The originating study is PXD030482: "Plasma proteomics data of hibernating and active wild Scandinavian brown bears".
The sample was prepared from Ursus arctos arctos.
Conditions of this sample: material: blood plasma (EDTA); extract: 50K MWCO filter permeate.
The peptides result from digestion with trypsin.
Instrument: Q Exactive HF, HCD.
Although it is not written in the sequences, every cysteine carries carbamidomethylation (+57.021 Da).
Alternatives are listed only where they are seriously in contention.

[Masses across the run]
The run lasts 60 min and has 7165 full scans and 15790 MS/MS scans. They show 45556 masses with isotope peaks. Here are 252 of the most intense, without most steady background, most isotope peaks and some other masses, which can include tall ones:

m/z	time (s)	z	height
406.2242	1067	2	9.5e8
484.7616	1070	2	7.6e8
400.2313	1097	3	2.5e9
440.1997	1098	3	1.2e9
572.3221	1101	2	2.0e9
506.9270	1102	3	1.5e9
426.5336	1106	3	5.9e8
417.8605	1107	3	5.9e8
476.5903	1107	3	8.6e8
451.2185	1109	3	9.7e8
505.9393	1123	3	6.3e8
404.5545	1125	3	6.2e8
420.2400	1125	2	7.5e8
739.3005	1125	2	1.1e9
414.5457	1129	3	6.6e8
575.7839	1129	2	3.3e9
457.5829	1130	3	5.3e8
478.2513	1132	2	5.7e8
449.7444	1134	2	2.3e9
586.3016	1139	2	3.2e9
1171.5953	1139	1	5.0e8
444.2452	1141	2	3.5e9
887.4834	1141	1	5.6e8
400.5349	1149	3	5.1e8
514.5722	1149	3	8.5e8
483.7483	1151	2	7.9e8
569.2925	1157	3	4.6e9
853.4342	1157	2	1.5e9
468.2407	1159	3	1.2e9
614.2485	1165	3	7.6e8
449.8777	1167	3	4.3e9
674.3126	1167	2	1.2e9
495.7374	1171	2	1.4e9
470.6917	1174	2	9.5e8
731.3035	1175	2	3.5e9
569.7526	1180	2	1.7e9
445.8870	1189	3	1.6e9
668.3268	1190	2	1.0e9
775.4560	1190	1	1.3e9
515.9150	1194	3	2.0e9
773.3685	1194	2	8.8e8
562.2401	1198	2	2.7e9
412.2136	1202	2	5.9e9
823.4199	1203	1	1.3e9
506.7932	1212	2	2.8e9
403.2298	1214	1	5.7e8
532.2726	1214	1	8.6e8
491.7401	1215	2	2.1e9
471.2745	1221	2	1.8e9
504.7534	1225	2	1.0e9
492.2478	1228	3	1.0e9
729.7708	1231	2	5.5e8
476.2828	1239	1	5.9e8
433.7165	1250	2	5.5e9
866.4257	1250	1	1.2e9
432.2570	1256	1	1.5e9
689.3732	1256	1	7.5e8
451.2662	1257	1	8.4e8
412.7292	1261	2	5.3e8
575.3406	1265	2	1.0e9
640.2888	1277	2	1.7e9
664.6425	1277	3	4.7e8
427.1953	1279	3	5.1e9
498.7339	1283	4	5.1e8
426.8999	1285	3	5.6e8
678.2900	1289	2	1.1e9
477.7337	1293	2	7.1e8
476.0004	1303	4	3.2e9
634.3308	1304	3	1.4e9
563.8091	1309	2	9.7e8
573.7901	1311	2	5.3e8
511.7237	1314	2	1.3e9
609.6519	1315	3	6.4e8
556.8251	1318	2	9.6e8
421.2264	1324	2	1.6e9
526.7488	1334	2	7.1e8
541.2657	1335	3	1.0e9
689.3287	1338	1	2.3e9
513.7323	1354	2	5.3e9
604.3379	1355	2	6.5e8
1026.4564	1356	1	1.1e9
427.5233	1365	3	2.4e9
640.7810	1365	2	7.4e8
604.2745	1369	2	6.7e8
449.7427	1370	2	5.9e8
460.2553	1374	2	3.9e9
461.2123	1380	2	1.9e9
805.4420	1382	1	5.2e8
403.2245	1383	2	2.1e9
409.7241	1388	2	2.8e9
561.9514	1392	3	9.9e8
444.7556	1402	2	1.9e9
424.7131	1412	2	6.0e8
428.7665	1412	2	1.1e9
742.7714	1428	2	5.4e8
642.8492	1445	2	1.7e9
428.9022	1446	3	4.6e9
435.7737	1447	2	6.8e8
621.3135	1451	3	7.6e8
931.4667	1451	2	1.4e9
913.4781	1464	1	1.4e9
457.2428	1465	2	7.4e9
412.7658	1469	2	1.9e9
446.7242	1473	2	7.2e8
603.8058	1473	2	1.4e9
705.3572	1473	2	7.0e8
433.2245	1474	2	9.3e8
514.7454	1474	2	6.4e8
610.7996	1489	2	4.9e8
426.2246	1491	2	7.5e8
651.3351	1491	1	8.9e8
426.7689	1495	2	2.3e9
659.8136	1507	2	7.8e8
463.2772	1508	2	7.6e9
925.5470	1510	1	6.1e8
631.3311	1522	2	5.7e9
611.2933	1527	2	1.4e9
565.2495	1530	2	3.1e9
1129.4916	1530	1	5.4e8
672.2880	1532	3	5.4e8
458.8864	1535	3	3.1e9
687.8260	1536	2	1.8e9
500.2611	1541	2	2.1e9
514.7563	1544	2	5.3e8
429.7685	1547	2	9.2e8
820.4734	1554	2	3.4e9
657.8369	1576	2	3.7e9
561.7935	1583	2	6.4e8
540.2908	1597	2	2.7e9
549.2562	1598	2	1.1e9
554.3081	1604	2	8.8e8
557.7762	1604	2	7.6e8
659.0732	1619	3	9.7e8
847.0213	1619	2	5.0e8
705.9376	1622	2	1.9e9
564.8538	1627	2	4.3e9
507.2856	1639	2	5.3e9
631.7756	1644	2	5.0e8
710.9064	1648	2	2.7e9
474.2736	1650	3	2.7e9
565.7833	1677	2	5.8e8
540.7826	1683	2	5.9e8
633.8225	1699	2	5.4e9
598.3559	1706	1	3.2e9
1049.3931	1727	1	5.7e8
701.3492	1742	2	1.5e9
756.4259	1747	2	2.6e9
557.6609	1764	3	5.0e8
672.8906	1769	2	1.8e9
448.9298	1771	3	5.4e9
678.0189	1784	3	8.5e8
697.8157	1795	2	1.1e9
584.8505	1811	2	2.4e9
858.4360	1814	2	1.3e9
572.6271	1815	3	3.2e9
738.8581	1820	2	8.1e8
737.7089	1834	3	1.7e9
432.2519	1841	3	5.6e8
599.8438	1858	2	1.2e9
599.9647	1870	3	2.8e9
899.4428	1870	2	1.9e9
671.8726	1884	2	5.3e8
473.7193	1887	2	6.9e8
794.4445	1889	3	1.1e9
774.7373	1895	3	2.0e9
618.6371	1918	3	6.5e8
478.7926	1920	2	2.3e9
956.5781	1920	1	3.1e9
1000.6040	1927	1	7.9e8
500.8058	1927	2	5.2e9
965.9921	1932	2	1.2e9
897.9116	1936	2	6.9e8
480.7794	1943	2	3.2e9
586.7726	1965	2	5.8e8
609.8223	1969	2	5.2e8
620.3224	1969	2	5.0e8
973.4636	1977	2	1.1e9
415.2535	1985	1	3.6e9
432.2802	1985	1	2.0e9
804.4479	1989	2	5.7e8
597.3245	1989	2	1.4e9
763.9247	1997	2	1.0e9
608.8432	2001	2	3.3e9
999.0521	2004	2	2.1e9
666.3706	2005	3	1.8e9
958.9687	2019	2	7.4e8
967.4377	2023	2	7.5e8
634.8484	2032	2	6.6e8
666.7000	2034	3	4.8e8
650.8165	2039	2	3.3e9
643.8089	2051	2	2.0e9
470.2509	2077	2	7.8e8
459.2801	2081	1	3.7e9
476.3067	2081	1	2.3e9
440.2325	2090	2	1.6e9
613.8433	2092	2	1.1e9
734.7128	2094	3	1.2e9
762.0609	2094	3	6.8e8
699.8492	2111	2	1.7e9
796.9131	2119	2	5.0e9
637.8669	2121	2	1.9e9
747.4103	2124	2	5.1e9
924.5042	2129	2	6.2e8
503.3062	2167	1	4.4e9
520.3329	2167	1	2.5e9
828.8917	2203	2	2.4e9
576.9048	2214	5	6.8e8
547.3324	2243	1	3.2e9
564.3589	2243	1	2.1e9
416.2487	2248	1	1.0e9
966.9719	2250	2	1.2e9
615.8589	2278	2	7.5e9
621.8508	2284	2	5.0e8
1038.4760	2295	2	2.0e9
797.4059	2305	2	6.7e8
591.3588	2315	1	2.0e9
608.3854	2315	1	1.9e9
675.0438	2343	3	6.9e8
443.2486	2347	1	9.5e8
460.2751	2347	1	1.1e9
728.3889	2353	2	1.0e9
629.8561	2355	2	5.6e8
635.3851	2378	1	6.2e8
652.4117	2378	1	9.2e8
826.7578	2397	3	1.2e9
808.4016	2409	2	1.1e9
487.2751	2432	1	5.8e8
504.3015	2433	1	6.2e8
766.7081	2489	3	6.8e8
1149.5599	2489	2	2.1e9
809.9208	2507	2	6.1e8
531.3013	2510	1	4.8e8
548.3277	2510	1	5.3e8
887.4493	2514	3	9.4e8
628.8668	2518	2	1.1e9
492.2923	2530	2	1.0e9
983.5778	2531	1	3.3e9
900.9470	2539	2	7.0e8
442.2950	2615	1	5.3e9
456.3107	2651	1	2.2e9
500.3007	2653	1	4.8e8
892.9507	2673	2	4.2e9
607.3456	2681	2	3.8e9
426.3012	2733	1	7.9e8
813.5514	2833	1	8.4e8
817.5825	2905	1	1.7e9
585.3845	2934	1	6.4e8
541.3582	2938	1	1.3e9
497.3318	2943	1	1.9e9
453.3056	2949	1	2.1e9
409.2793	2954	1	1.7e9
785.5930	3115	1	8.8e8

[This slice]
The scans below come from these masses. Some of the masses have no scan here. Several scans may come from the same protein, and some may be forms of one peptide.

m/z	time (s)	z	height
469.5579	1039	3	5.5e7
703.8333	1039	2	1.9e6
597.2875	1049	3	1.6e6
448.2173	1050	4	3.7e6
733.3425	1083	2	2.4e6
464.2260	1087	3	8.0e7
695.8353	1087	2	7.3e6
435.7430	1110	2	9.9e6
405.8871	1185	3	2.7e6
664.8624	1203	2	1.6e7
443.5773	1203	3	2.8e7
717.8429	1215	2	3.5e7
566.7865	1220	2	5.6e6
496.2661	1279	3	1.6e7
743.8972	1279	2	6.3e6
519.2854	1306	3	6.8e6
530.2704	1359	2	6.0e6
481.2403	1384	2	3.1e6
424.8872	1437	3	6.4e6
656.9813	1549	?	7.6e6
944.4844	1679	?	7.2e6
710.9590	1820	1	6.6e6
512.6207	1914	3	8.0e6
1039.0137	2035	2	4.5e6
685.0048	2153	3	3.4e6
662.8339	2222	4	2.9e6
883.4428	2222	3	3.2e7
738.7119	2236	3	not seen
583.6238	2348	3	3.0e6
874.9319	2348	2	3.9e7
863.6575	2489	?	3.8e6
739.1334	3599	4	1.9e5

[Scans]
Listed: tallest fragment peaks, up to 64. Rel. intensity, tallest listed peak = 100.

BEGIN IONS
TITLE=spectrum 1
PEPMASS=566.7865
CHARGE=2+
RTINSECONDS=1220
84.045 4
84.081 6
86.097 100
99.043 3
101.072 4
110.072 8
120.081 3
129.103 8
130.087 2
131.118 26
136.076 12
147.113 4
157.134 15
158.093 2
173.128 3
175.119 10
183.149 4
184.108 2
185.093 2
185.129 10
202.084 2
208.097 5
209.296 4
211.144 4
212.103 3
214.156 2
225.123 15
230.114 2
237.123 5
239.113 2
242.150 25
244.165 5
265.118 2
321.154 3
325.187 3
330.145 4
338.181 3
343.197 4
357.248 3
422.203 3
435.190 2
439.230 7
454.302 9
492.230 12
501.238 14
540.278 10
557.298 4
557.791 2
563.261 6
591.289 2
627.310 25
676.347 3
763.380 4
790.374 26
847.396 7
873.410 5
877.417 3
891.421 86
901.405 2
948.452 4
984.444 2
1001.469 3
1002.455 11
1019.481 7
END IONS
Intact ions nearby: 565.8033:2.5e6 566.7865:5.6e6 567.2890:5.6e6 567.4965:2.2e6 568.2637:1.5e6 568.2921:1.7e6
Candidate: IQTYSTTYR, probability 99%
Labelled peaks: Imm-L/I (86.097); y7 (891.421); y6 (790.374); y5 (627.310); b2 (242.150); b2-NH3 (225.123); y8-H2O^2 (501.238); Imm-Y (136.076); y8-NH3 (1002.455); y1 (175.119); y4 (540.278); y8 (1019.481); y3 (439.230); y7-H2O (873.410); int TY-CO (237.123); Imm-Q (101.072); b3 (343.197); Imm-Q-NH3 (84.045); y2 (338.181); y3-NH3 (422.203); int QT-H2O (212.103); b3-H2O (325.187); y2-NH3 (321.154); y8-H2O (1001.469); int QT (230.114); int TY (265.118); y1-NH3 (158.093); a2 (214.156)

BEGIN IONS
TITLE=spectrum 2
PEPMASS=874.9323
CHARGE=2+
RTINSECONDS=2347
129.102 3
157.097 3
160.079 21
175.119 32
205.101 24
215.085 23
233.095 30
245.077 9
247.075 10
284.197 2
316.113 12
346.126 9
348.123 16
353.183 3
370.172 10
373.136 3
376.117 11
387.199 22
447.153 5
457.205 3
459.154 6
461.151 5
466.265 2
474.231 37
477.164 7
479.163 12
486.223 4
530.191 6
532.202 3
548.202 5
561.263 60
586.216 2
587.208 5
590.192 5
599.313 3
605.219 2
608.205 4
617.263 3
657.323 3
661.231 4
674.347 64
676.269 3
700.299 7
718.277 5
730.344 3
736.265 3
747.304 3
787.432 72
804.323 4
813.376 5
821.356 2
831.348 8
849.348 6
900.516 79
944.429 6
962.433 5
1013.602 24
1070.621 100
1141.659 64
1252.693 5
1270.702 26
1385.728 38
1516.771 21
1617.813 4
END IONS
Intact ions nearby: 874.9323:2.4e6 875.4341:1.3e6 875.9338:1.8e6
Candidate: MTMDEAGLLLLSSPDR, probability 99%
Labelled peaks: y10 (1070.621); y8 (900.516); y7 (787.432); y11 (1141.659); y6 (674.347); y5 (561.263); y13 (1385.728); y4 (474.231); y1 (175.119); b2 (233.095); y12 (1270.702); a2 (205.101); y9 (1013.602); b2-H2O (215.085); y3 (387.199); y14 (1516.771); int TMD (348.123); b4 (479.163); int DEA (316.113); int MDE (376.117); int MD (247.075); y3-NH3 (370.172); b3-H2O (346.126); int DE (245.077); int TMDE (477.164); b8 (849.348); b9-H2O (944.429); int MDEA (447.153); b4-H2O (461.151); y12-H2O (1252.693); b9 (962.433); b5-H2O (590.192); b5 (608.205); b6-H2O (661.231); y15 (1617.813); int DEAG (373.136); b7 (736.265); y4-NH3 (457.205); y6-NH3 (657.323); a8 (821.356); int GLL (284.197)

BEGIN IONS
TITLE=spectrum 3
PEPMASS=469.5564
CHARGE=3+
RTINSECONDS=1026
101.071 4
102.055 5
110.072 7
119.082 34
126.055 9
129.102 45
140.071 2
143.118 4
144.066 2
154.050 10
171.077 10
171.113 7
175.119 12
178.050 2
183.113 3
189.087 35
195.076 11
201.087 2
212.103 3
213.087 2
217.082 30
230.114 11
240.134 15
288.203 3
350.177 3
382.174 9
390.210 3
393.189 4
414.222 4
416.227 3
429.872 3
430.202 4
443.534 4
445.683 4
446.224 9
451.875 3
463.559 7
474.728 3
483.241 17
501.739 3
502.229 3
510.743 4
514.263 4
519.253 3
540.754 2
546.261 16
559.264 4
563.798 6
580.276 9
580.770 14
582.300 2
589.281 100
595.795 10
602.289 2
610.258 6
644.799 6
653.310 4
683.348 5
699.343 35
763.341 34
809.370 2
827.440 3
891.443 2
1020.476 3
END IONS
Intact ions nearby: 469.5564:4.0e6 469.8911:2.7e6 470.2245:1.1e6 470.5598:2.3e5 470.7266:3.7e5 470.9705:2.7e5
Candidate: SEVAEKPM(+15.99)ETNR, probability 99%
Labelled peaks: y6-CH4SO (699.343); a2 (189.087); y6 (763.341); b2 (217.082); y9^2 (546.261); y1 (175.119); y10^2 (595.795); y7^2 (446.224); y6^2 (382.174); parent-H2O^3 (463.559); y10-CH4SO^2 (563.798); Imm-E (102.055); y8^2 (510.743); y9-CH4SO^2 (514.263); y7-CH4SO^2 (414.222); y8 (1020.476); y8-H2O^2 (501.739); y4-NH3 (502.229); y4 (519.253); y7-CH4SO (827.440); y6-CH4SO^2 (350.177); y3 (390.210); y7 (891.443); y5-CH4SO (602.289)

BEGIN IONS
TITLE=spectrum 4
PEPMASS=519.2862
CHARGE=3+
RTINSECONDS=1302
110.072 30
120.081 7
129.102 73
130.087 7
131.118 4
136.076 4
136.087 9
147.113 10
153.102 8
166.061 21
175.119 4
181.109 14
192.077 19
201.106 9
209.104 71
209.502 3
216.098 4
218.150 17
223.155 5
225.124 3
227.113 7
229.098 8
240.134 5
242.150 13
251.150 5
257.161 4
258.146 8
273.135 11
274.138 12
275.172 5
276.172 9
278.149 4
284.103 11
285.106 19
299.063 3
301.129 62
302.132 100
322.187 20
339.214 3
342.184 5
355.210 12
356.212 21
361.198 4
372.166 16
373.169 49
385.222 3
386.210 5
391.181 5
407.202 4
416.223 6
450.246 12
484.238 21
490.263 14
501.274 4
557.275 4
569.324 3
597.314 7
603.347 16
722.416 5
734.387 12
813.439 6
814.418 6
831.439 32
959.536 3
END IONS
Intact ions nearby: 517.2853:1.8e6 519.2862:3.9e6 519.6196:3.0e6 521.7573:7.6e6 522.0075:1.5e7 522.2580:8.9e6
Candidate: AHIQFKPMLSQQK, probability 99%
Labelled peaks: y1-H2O (129.102); b2 (209.104); y7 (831.439); Imm-H (110.072); b3 (322.187); y5 (603.347); y4 (490.263); a2 (181.109); y6 (734.387); b4 (450.246); y1 (147.113); y2-NH3 (258.146); y1-NH3 (130.087); Imm-F (120.081); b5 (597.314); y7-NH3 (814.418); y7^2 (416.223); int PML (342.184); y2 (275.172); y2-H2O (257.161); int PMLSQ (557.275); y3-H2O (385.222); y8 (959.536); a5 (569.324)

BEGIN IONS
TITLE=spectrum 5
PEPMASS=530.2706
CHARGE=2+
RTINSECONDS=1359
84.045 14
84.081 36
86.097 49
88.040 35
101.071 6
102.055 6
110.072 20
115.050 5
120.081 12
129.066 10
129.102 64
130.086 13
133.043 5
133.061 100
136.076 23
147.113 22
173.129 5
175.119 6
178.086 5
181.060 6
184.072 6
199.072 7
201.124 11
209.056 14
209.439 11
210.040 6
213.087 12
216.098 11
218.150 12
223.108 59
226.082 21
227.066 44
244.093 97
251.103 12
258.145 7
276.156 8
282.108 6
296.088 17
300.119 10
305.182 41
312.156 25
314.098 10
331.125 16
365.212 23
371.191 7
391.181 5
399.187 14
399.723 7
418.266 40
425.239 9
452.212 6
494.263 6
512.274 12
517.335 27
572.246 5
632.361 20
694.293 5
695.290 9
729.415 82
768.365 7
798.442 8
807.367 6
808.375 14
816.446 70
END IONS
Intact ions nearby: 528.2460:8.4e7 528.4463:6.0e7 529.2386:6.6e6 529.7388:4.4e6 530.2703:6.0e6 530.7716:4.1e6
Candidate: DQSPDVLSAK, probability 99%
Labelled peaks: b2 (244.093); y7 (729.415); y8 (816.446); y1-H2O (129.102); Imm-L/I (86.097); b2-NH3 (227.066); y3 (305.182); y4 (418.266); Imm-K-NH3 (84.081); a1 (88.040); y5 (517.335); int PDV (312.156); y7^2 (365.212); y1 (147.113); b2-H2O (226.082); y6 (632.361); b3 (331.125); Imm-Q-NH3 (84.045); int SPDV (399.187); y1-NH3 (130.086); int PDVLS (512.274); y2 (218.150); int PD (213.087); a2 (216.098); y2-NH3 (201.124); int SPD (300.119); b3-NH3 (314.098); int PDVL (425.239); y8-H2O (798.442); y8-H2O^2 (399.723); int SPD-H2O (282.108); Imm-Q (101.071)

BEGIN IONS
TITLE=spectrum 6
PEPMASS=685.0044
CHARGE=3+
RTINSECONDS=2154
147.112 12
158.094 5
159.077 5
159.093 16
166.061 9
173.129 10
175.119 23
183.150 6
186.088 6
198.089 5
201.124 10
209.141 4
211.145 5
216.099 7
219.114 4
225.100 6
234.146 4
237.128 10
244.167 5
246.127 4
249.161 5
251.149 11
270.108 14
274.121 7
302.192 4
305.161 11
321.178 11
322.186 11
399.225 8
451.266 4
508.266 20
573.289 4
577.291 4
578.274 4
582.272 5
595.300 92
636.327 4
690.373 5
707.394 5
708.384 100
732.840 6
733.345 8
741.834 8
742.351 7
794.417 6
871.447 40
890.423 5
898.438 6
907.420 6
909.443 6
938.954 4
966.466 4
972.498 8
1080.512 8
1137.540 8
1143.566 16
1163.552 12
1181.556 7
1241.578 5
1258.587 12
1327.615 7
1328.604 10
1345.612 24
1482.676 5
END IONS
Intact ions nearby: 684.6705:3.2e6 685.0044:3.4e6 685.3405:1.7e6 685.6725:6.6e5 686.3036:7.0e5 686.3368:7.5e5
Candidate: no reliable match

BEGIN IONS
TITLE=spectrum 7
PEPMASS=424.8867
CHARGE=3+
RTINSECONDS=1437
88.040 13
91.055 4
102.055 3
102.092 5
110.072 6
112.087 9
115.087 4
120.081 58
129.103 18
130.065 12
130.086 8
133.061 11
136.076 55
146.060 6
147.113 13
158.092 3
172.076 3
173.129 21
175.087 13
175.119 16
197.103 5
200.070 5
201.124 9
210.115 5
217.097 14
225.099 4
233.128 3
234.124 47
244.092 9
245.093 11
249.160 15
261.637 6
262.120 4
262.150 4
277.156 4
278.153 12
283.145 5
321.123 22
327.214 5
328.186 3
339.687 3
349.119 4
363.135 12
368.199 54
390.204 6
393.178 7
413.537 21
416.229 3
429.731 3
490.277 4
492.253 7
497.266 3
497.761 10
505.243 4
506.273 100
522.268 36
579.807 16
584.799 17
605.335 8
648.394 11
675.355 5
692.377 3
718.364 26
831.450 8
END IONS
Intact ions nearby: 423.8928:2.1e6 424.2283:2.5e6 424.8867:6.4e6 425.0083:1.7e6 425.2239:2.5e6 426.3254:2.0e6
Candidate: NFYLGRPYSR, probability 95%
Labelled peaks: y8^2 (506.273); Imm-F (120.081); Imm-Y (136.076); y6^2 (368.199); a2 (234.124); y4 (522.268); y6-NH3 (718.364); y1 (175.119); y9^2 (579.807); int YL-CO (249.160); b2-NH3 (245.093); y8-NH3^2 (497.761); Imm-R-NH3 (112.087); y7-NH3 (831.450); y4^2 (261.637); int LGR (327.214); int YL (277.156); b2 (262.120); int YLGR (490.277); y2 (262.150); y4-NH3 (505.243); y7-NH3^2 (416.229); y5^2 (339.687); y8-H2O^2 (497.266); y1-NH3 (158.092)

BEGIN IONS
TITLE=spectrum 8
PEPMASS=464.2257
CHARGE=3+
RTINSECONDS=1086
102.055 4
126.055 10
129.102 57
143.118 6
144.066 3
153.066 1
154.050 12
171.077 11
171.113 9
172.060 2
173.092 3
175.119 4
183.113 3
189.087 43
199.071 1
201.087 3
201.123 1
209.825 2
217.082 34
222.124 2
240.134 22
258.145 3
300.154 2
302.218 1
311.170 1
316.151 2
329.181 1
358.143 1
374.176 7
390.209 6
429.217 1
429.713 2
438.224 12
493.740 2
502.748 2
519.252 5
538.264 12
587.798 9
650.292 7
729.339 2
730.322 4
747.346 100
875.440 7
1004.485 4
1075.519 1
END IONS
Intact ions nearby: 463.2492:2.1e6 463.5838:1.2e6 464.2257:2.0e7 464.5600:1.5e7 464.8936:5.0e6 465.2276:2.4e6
Relative to scan 3, this peptide measures about 15.99 Da lighter. Recurring here: scan 3's b2, y1, y3 and y4. Moved by the same mass, divided by the ion's charge: scan 3's y6 to 747.346, y6^2 to 374.176, y7 to 875.440, y7^2 to 438.224, y8 to 1004.485.
Candidate: SEVAEKPMETNR, probability 99%
Labelled peaks: y6 (747.346); a2 (189.087); b2 (217.082); int EK-H2O (240.134); y7^2 (438.224); y9^2 (538.264); y10^2 (587.798); int VA (171.113); y5 (650.292); y7 (875.440); y6^2 (374.176); y3 (390.209); int VA-CO (143.118); y4 (519.252); Imm-E (102.055); y8 (1004.485); y6-NH3 (730.322); y1 (175.119); int AE (201.087); int AE-CO (173.092); int EK (258.145); int EVA (300.154); y6-H2O (729.339); y7-NH3^2 (429.713); b3 (316.151); y8-H2O^2 (493.740); y8^2 (502.748); y7-H2O^2 (429.217); int AEK (329.181); b2-H2O (199.071); int PME (358.143); y9 (1075.519); int AEK-H2O (311.170)

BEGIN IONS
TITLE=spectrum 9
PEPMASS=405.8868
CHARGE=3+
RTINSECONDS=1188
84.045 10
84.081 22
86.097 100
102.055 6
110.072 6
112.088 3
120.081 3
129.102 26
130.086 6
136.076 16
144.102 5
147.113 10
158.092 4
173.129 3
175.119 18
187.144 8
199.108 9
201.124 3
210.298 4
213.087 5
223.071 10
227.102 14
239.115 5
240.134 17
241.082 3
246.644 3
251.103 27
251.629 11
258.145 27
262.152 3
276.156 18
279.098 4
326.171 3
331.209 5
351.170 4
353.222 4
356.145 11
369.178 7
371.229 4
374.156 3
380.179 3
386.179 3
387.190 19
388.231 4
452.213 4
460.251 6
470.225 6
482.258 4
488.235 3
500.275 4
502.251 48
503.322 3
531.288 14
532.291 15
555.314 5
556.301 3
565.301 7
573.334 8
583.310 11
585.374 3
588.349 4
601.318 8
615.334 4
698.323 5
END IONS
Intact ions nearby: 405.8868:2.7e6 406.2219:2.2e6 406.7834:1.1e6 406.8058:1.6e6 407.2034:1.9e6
Candidate: EKETIIPEEK, probability 99%
Labelled peaks: Imm-L/I (86.097); y4 (502.251); b2 (258.145); y1-H2O (129.102); Imm-K-NH3 (84.081); b3 (387.190); y2 (276.156); b2-H2O (240.134); int PE (227.102); int PEE (356.145); y4^2 (251.629); b5-H2O (583.310); y1 (147.113); Imm-E-H2O (84.045); int PE-CO (199.108); b5 (601.318); b3-H2O (369.178); b4-H2O (470.225); a1 (102.055); y1-NH3 (130.086); y5 (615.334); b4 (488.235)

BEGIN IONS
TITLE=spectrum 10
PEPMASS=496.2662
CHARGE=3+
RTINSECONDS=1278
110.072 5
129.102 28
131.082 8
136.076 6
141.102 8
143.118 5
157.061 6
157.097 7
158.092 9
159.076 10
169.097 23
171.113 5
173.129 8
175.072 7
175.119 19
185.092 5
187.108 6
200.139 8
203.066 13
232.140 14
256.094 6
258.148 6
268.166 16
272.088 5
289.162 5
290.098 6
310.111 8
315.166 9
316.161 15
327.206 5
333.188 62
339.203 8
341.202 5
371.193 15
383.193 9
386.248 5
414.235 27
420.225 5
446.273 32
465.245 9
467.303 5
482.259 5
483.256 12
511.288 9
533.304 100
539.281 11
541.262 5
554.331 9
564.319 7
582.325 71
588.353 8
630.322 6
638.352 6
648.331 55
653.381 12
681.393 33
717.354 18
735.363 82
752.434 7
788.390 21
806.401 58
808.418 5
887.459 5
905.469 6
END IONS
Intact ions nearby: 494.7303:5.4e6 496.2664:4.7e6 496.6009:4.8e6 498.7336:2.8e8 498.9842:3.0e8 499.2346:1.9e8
Candidate: AKDVPAVASDSITGR, probability 99%
Labelled peaks: y5 (533.304); y7 (735.363); b6 (582.325); y3 (333.188); y8 (806.401); y6 (648.331); b7 (681.393); y4 (446.273); b4 (414.235); int PA (169.097); y8-H2O (788.390); y1 (175.119); y7-H2O (717.354); int VPA (268.166); y3-NH3 (316.161); y2 (232.140); int SD (203.066); int AS (159.076); int DVPA (383.193); b3 (315.166); y1-NH3 (158.092); b5 (511.288); a6 (554.331); int PA-CO (141.102); int PAVA (339.203); int AS-CO (131.082); b2 (200.139); b6-H2O (564.319); b8 (752.434); int SD-CO (175.072); y6-H2O (630.322); int SDS (290.098); y5-H2O^2 (258.148); y9 (905.469); int AV (171.113); y9-H2O (887.459); int PAVASD (541.262); int AV-CO (143.118); int SDS-H2O (272.088); b7^2 (341.202)

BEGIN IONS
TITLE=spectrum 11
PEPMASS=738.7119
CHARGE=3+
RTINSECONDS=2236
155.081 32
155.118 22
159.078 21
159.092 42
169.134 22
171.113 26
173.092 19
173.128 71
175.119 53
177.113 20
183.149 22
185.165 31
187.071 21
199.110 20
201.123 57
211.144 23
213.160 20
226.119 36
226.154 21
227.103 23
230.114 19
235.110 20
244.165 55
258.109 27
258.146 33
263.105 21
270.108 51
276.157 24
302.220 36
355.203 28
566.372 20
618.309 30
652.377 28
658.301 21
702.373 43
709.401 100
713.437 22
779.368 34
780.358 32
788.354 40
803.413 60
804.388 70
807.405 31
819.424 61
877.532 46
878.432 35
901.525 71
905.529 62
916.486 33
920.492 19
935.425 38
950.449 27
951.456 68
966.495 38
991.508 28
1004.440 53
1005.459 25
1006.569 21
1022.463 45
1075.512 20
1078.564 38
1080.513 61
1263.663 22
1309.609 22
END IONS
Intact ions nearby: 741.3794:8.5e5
Candidate: (+26.02)-VREQLGPVTQEFWDNLEK, probability 45%
Labelled peaks: b6 (709.401); y6 (804.388); y7 (951.456); b8 (905.529); y8 (1080.513); Imm-W (159.092); y2-H2O (258.146); y5 (618.309); b6^2 (355.203); b5 (652.377); y2 (276.157); y10 (1309.609); b11 (1263.663); b9 (1006.569)

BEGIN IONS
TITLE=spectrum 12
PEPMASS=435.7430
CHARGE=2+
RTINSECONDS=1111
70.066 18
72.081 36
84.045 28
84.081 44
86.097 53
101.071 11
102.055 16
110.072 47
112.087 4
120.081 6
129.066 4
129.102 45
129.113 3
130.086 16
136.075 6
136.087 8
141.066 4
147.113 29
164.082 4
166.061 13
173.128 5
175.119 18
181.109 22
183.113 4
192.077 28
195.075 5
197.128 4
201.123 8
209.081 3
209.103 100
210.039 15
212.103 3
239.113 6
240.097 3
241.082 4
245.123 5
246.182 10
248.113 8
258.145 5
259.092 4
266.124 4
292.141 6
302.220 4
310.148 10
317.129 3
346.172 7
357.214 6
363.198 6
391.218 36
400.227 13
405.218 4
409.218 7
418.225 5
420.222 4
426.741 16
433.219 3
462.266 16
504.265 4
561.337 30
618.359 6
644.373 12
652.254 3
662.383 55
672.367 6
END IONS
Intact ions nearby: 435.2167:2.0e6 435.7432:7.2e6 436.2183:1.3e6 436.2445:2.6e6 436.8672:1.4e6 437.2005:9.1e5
Candidate: AHTVVTSR, probability 99%
Labelled peaks: b2 (209.103); y6 (662.383); Imm-H (110.072); Imm-V (72.081); y7-H2O^2 (391.218); y5 (561.337); a2 (181.109); y1 (175.119); parent-H2O^2 (426.741); y4 (462.266); y7^2 (400.227); y6-H2O (644.373); b3 (310.148); int TV (201.123); y3-NH3 (346.172); b4 (409.218); y3 (363.198); b3-H2O (292.141); int HT (239.113); int TV-CO (173.128); y2-NH3 (245.123); Imm-R-NH3 (112.087); int TV-H2O (183.113); Imm-R (129.113)

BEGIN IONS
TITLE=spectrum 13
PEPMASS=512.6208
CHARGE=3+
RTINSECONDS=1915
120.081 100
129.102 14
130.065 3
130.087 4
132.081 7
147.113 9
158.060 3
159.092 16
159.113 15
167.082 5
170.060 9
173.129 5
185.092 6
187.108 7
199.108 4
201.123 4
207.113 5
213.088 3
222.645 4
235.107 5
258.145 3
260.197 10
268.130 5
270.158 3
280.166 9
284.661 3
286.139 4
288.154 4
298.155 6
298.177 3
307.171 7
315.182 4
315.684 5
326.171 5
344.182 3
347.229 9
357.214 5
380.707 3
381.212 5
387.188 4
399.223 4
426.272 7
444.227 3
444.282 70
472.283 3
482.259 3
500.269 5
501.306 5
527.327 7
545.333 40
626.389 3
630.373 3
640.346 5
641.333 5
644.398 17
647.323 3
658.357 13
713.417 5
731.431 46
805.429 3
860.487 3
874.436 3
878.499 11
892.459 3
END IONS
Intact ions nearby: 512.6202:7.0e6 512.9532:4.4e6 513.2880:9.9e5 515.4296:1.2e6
Candidate: WKETLFSVTPSLK, probability 99%
Labelled peaks: Imm-F (120.081); y4 (444.282); y7 (731.431); y5 (545.333); y6 (644.398); Imm-W (159.092); int SV-CO (159.113); y1-H2O (129.102); b5 (658.357); y8 (878.499); y2 (260.197); y1 (147.113); int VTP-H2O (280.166); y3 (347.229); y4-H2O (426.272); int SV (187.108); b2-NH3 (298.155); int PS (185.092); int TPS-H2O (268.130); int FS-CO (207.113); b5-H2O (640.346); y7-H2O (713.417); int FS (235.107); b5-NH3 (641.333); int ETL-H2O (326.171); int PS-H2O (167.082); y7-H2O^2 (357.214); int VT-CO (173.129); int VT (201.123); b2 (315.182); int TPS (286.139); y1-NH3 (130.087); int TP (199.108); y4^2 (222.645); int TPSL (399.223); int SVT (288.154); y8-H2O (860.487); b7 (892.459); int ETL (344.182); b6 (805.429); int KE (258.145); y6-H2O (626.389); b3 (444.227); int VTP (298.177)

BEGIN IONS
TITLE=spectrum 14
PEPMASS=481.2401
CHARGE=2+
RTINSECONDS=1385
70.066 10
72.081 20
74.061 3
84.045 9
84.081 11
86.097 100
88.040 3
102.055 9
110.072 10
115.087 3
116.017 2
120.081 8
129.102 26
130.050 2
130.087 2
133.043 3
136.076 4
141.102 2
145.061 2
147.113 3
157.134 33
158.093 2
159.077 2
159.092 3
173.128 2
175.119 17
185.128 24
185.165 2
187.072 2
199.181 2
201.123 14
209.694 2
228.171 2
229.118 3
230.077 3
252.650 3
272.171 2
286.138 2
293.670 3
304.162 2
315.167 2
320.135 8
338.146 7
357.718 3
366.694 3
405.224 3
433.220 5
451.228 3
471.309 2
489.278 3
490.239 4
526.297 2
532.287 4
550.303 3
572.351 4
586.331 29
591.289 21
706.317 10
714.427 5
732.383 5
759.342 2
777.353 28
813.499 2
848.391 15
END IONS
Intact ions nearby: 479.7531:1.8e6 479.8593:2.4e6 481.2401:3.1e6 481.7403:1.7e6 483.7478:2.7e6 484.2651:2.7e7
Candidate: LAADTWER, probability 99%
Labelled peaks: Imm-L/I (86.097); a2 (157.134); y6 (777.353); b2 (185.128); y4 (591.289); y1 (175.119); y7 (848.391); y5 (706.317); Imm-E-H2O (84.045); Imm-E (102.055); y3 (490.239); Imm-W (159.092); Imm-D (88.040); Imm-T (74.061); y1-NH3 (158.093); a3 (228.171); y2 (304.162); int AD (187.072); int AD-CO (159.077); y6-H2O (759.342)

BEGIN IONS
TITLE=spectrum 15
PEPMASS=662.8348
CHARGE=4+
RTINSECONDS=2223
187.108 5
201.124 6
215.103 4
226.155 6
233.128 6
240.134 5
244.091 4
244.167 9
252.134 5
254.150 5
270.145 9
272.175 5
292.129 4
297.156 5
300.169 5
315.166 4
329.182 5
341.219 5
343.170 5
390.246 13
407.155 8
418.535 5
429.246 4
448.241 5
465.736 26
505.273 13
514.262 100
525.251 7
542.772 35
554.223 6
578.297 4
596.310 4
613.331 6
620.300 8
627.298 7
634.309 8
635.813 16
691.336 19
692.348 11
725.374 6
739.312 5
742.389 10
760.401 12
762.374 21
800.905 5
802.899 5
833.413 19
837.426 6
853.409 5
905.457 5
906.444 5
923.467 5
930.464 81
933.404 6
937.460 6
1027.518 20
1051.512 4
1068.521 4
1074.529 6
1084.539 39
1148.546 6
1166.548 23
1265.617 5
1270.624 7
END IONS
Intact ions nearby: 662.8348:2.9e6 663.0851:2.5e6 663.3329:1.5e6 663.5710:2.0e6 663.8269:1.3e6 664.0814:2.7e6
Candidate: VGGTLGQFYQDVLWGPPAAADDSKR, probability 99%
Labelled peaks: y10^2 (514.262); y9 (930.464); y11 (1084.539); y11^2 (542.772); y9^2 (465.736); b11 (1166.548); y7 (762.374); y10 (1027.518); y6 (691.336); y8 (833.413); y12^2 (635.813); y3 (390.246); y4 (505.273); b8 (760.401); y13^2 (692.348); b8-H2O (742.389); int YQD (407.155); y5 (620.300); y12 (1270.624); y12-NH3^2 (627.298); int FYQD (554.223); b7 (613.331); b11-H2O (1148.546); b12 (1265.617); b4-H2O (297.156); b9 (923.467); int GGTL (329.182); int LW (300.169); int LW-CO (272.175); b9-NH3 (906.444); int DV-CO (187.108); b9-H2O (905.457); int GPP (252.134); int PAA (240.134); b7-NH3 (596.310); int DV (215.103); int QD (244.091); b4 (315.166); b10 (1051.512); int YQ (292.129)

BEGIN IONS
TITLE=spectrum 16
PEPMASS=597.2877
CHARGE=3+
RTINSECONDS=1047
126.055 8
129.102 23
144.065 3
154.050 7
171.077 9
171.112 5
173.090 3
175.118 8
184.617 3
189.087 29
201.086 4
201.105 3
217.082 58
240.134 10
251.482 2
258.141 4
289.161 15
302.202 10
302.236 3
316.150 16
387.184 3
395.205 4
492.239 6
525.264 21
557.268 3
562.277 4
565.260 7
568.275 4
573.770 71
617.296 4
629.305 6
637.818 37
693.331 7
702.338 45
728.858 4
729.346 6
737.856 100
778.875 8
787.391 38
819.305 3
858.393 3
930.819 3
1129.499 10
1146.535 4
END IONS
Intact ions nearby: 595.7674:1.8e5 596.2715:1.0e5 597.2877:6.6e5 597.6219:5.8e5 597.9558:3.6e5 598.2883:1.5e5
Relative to scan 8, this peptide measures about 399.19 Da heavier. Shared peaks include that scan's b2, b3 and y1. Shifted by that mass, divided by the ion's charge: scan 8's y6 to 1146.535 (y9 here), y6^2 to 573.770 (y9^2 here), y7^2 to 637.818 (y10^2 here), y8^2 to 702.338 (y11^2 here), y9^2 to 737.856 (y12^2 here).
Candidate: SEVAEKPMETNRENR, probability 99%
Labelled peaks: y12^2 (737.856); y9^2 (573.770); b2 (217.082); y11^2 (702.338); y13^2 (787.391); y10^2 (637.818); a2 (189.087); y13^3 (525.264); b3 (316.150); y2 (289.161); y9-NH3 (1129.499); y1 (175.118); y13-NH3^2 (778.875); y11-H2O^2 (693.331); y9-NH3^2 (565.260); y10-NH3^2 (629.305); y12^3 (492.239); y12-NH3^2 (729.346); int VA (171.112); int AE (201.086); y6^2 (395.205); y9 (1146.535); y12-H2O^2 (728.858); y14^3 (568.275); b4 (387.184); int AE-CO (173.090)

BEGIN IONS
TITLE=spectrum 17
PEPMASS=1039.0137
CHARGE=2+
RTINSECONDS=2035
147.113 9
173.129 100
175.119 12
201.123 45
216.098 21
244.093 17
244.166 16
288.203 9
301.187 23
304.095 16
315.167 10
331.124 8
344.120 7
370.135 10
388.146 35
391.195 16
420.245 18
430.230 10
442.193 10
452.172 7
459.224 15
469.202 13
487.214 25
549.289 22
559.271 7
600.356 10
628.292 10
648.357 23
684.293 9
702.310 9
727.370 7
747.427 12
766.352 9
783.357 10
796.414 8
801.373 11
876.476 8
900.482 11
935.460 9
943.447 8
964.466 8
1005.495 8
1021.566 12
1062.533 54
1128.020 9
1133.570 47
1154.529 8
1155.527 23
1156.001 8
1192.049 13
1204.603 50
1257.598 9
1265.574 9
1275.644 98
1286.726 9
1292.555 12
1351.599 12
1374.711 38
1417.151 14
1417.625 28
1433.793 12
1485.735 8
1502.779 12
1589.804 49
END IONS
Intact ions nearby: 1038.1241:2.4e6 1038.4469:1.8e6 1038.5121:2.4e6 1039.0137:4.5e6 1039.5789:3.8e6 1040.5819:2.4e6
Candidate: GSQDVSQVAAAGEEVVESSVK via the M+1 peak, probability 99%
Labelled peaks: y13 (1275.644); y10 (1062.533); y12 (1204.603); y16 (1589.804); y11 (1133.570); y14 (1374.711); b4 (388.146); b5 (487.214); y6 (648.357); y5 (549.289); int SQ (216.098); y4 (420.245); int QD (244.093); b5-H2O (469.202); y7 (747.427); y15 (1502.779); b8 (801.373); int VSQ (315.167); b8-H2O (783.357); b4-H2O (370.135); b7 (702.310); b7-H2O (684.293); y1 (147.113); int SQD (331.124); y8 (876.476); y15-NH3 (1485.735); b10 (943.447)

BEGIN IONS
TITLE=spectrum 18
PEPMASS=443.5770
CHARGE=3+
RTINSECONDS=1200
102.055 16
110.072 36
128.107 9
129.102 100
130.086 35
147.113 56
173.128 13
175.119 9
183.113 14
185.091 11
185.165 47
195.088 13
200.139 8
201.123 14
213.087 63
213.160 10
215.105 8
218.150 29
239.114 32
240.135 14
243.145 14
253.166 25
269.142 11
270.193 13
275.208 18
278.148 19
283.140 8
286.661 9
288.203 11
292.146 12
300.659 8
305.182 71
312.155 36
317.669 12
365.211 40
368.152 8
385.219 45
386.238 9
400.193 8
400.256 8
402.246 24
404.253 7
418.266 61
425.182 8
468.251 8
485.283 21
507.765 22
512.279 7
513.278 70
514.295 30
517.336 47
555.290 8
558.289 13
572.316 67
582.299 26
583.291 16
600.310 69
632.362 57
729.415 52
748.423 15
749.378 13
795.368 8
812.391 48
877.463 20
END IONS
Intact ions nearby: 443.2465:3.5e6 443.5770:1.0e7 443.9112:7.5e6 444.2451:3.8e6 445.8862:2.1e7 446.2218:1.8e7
Relative to scan 5, the neutral mass is about 269.18 Da heavier. The peaks in common include that scan's y1, y2, y3, y4, y5, y6, y7 and y7^2. Moved by the same mass: scan 5's b2 to 513.278 (b4 here), b3 to 600.310 (b5 here).
Candidate: LRDQSPDVLSAK, probability 99%
Labelled peaks: y1-H2O (129.102); y3 (305.182); b4 (513.278); b5 (600.310); a5 (572.316); int PD (213.087); y4 (418.266); y6 (632.362); y1 (147.113); y7 (729.415); b7 (812.391); y5 (517.336); int VL-CO (185.165); b3 (385.219); y7^2 (365.211); int PDV (312.155); y1-NH3 (130.086); y2 (218.150); b5-H2O (582.299); b2-NH3 (253.166); a4 (485.283); y2-NH3 (201.123); b2 (270.193); b5-NH3^2 (292.146); int SP (185.091); int VL (213.160); y2-H2O (200.139); int RDQ (400.193); int DV (215.105); y4-H2O (400.256); b7-NH3 (795.368); b5^2 (300.659)

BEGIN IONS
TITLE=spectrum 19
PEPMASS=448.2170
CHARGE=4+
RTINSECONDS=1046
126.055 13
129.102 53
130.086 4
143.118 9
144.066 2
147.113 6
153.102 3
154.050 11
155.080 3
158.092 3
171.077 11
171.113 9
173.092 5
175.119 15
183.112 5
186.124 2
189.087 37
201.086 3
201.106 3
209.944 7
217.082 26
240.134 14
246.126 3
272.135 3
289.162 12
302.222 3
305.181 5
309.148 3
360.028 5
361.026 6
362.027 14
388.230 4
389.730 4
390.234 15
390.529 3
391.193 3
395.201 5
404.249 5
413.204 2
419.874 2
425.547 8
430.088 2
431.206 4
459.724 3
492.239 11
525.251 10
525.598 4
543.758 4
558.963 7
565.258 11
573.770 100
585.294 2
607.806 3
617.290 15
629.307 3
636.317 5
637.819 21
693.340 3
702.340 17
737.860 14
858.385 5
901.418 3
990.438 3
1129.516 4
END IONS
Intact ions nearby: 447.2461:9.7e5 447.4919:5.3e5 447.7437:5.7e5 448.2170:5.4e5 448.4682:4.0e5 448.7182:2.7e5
The same neutral mass as scan 16, at another charge and at about the same time. Recurring here: that scan's y1, y2, y6^2, y9^2, y10^2, y11^2, y12^2 and y12^3.
Candidate: SEVAEKPMETNRENR, probability 99%
Labelled peaks: y9^2 (573.770); a2 (189.087); b2 (217.082); y10^2 (637.819); y11^2 (702.340); y1 (175.119); y12^2 (737.860); y2 (289.162); y12^3 (492.239); y9-NH3^2 (565.258); int VA-CO (143.118); int VA (171.113); y10^3 (425.547); y6^2 (395.201); int AE-CO (173.092); y9-NH3 (1129.516); y10-NH3^2 (629.307); y11-H2O^2 (693.340); y7^2 (459.724); y7-NH3 (901.418); int AE (201.086); y2-NH3 (272.135); y1-NH3 (158.092)

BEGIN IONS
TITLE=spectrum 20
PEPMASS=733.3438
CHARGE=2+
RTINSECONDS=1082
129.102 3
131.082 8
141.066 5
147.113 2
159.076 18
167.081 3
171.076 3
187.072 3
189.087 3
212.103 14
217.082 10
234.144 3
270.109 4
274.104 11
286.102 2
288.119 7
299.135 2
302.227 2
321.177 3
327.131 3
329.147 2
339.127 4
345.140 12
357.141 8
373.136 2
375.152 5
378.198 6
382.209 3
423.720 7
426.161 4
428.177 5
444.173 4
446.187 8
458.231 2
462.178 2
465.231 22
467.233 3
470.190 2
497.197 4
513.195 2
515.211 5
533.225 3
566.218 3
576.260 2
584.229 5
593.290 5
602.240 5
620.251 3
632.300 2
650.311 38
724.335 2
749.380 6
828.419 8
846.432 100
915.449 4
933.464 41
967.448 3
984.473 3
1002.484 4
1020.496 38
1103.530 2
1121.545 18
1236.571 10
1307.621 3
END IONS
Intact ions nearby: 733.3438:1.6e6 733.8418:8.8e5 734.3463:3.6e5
Candidate: ASADTSSPVGQSGSSK, probability 99%
Labelled peaks: y9 (846.432); y10 (933.464); y7 (650.311); y11 (1020.496); y5 (465.231); b2 (159.076); y12 (1121.545); b3-H2O (212.103); b4 (345.140); int SAD (274.104); y13 (1236.571); int DT (217.082); b5 (446.187); a2 (131.082); y9-H2O (828.419); int ADT (288.119); y9^2 (423.720); y4 (378.198); y8 (749.380); b7-H2O (602.240); b5-H2O (428.177); int SADT (375.152); y6 (593.290); b6-H2O (515.211); b2-H2O (141.066); int ADT-H2O (270.109); y11-H2O (1002.484); y10-H2O (915.449); y2 (234.144); int TS-H2O (171.076); y1-H2O (129.102); b6 (533.225); int AD (187.072); b4-H2O (327.131); int PVGQ (382.209); y3 (321.177); y10^2 (467.233); b7 (620.251); int TS (189.087); y7-H2O (632.300); y6-NH3 (576.260); parent-H2O^2 (724.335); y1 (147.113); y12-H2O (1103.530); y10-H2O^2 (458.231)

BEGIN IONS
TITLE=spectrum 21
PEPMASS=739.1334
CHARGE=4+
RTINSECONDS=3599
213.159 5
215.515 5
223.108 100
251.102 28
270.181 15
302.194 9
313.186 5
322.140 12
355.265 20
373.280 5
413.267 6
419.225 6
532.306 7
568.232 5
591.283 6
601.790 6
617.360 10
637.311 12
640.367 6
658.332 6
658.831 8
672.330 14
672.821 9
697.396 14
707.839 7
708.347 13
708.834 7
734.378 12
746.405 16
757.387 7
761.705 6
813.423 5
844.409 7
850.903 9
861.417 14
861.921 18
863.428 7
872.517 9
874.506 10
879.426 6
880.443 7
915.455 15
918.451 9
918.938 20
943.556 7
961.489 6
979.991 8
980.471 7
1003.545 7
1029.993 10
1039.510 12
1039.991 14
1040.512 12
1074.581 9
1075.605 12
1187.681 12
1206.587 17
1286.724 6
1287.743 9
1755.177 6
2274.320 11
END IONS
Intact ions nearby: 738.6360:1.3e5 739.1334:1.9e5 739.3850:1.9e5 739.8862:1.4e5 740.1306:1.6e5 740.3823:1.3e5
Candidate: SYAAGIQAHGGTDIN(+0.98)HAVLMAVQLLNSAK via the M+2 peak, probability 70%; or SYAAGIQ(+0.98)AHGGTDINHAVLMAVQLLNSAK via the M+2 peak, probability 20%
Labelled peaks (first sequence): a2 (223.108); b2 (251.102); parent-NH3^4 (734.378); b21^2 (1040.512); b3 (322.140); y11 (1187.681); y8 (872.517); y9 (943.556); y5 (532.306); y4 (419.225); int IQA (313.186)

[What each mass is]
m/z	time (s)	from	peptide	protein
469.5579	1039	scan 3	SEVAEKPM(+15.99)ETNR	ITIH4
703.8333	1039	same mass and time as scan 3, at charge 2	SEVAEKPM(+15.99)ETNR	ITIH4
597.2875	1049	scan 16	SEVAEKPMETNRENR	ITIH4
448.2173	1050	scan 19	SEVAEKPMETNRENR	ITIH4
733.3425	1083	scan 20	ASADTSSPVGQSGSSK	PIGR
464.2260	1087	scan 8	SEVAEKPMETNR	ITIH4
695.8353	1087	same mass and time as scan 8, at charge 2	SEVAEKPMETNR	ITIH4
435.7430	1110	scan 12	AHTVVTSR	ITIH4
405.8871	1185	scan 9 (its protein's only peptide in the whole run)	EKETIIPEEK	OGN (rests on one peptide)
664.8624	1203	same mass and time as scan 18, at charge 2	LRDQSPDVLSAK	ITIH4
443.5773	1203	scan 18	LRDQSPDVLSAK	ITIH4
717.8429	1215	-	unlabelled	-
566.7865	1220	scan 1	IQTYSTTYR	F13B
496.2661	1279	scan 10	AKDVPAVASDSITGR	ITIH4
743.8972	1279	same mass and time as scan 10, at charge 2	AKDVPAVASDSITGR	ITIH4
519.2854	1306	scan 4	AHIQFKPMLSQQK	ITIH4
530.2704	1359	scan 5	DQSPDVLSAK	ITIH4
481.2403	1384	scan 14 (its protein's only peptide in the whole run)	LAADTWER	PRAP1 (rests on one peptide)
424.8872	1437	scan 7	NFYLGRPYSR	ITIH4
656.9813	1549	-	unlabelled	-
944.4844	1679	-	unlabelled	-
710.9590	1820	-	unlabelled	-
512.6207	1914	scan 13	WKETLFSVTPSLK	ITIH4
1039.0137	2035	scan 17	GSQDVSQVAAAGEEVVESSVK via the M+1 peak	PIGR
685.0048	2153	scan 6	unlabelled	-
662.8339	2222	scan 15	VGGTLGQFYQDVLWGPPAAADDSKR	ITIH4
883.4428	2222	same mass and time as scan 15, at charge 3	VGGTLGQFYQDVLWGPPAAADDSKR	ITIH4
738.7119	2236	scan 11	(+26.02)-VREQLGPVTQEFWDNLEK (only a guess)	APOA1 of Bos taurus, a contaminant, if the peptide is right
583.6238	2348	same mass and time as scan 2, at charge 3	MTMDEAGLLLLSSPDR	ITIH4
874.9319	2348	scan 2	MTMDEAGLLLLSSPDR	ITIH4
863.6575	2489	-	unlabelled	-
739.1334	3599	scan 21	SYAAGIQAHGGTDIN(+0.98)HAVLMAVQLLNSAK via the M+2 peak (uncertain)	ITIH4

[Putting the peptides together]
- Scans 2, 3, 4, 5, 7, 8, 10, 12, 13, 15, 16, 18, 19 and 21: 12 peptides of Inter-alpha-trypsin inhibitor heavy chain 4 (ITIH4, A0A452RB11, Ursus americanus). These scans cover residues 49-56, 211-223, 338-366, 496-507, 601-615, 618-627, 696-710, 828-856 and 885-909 of its 944 residues.
- Scans 17 and 20: 2 peptides of Polymeric immunoglobulin receptor (PIGR, A0A452VNG5, Ursus maritimus). These scans cover residues 567-587 and 620-635 of its 761 residues.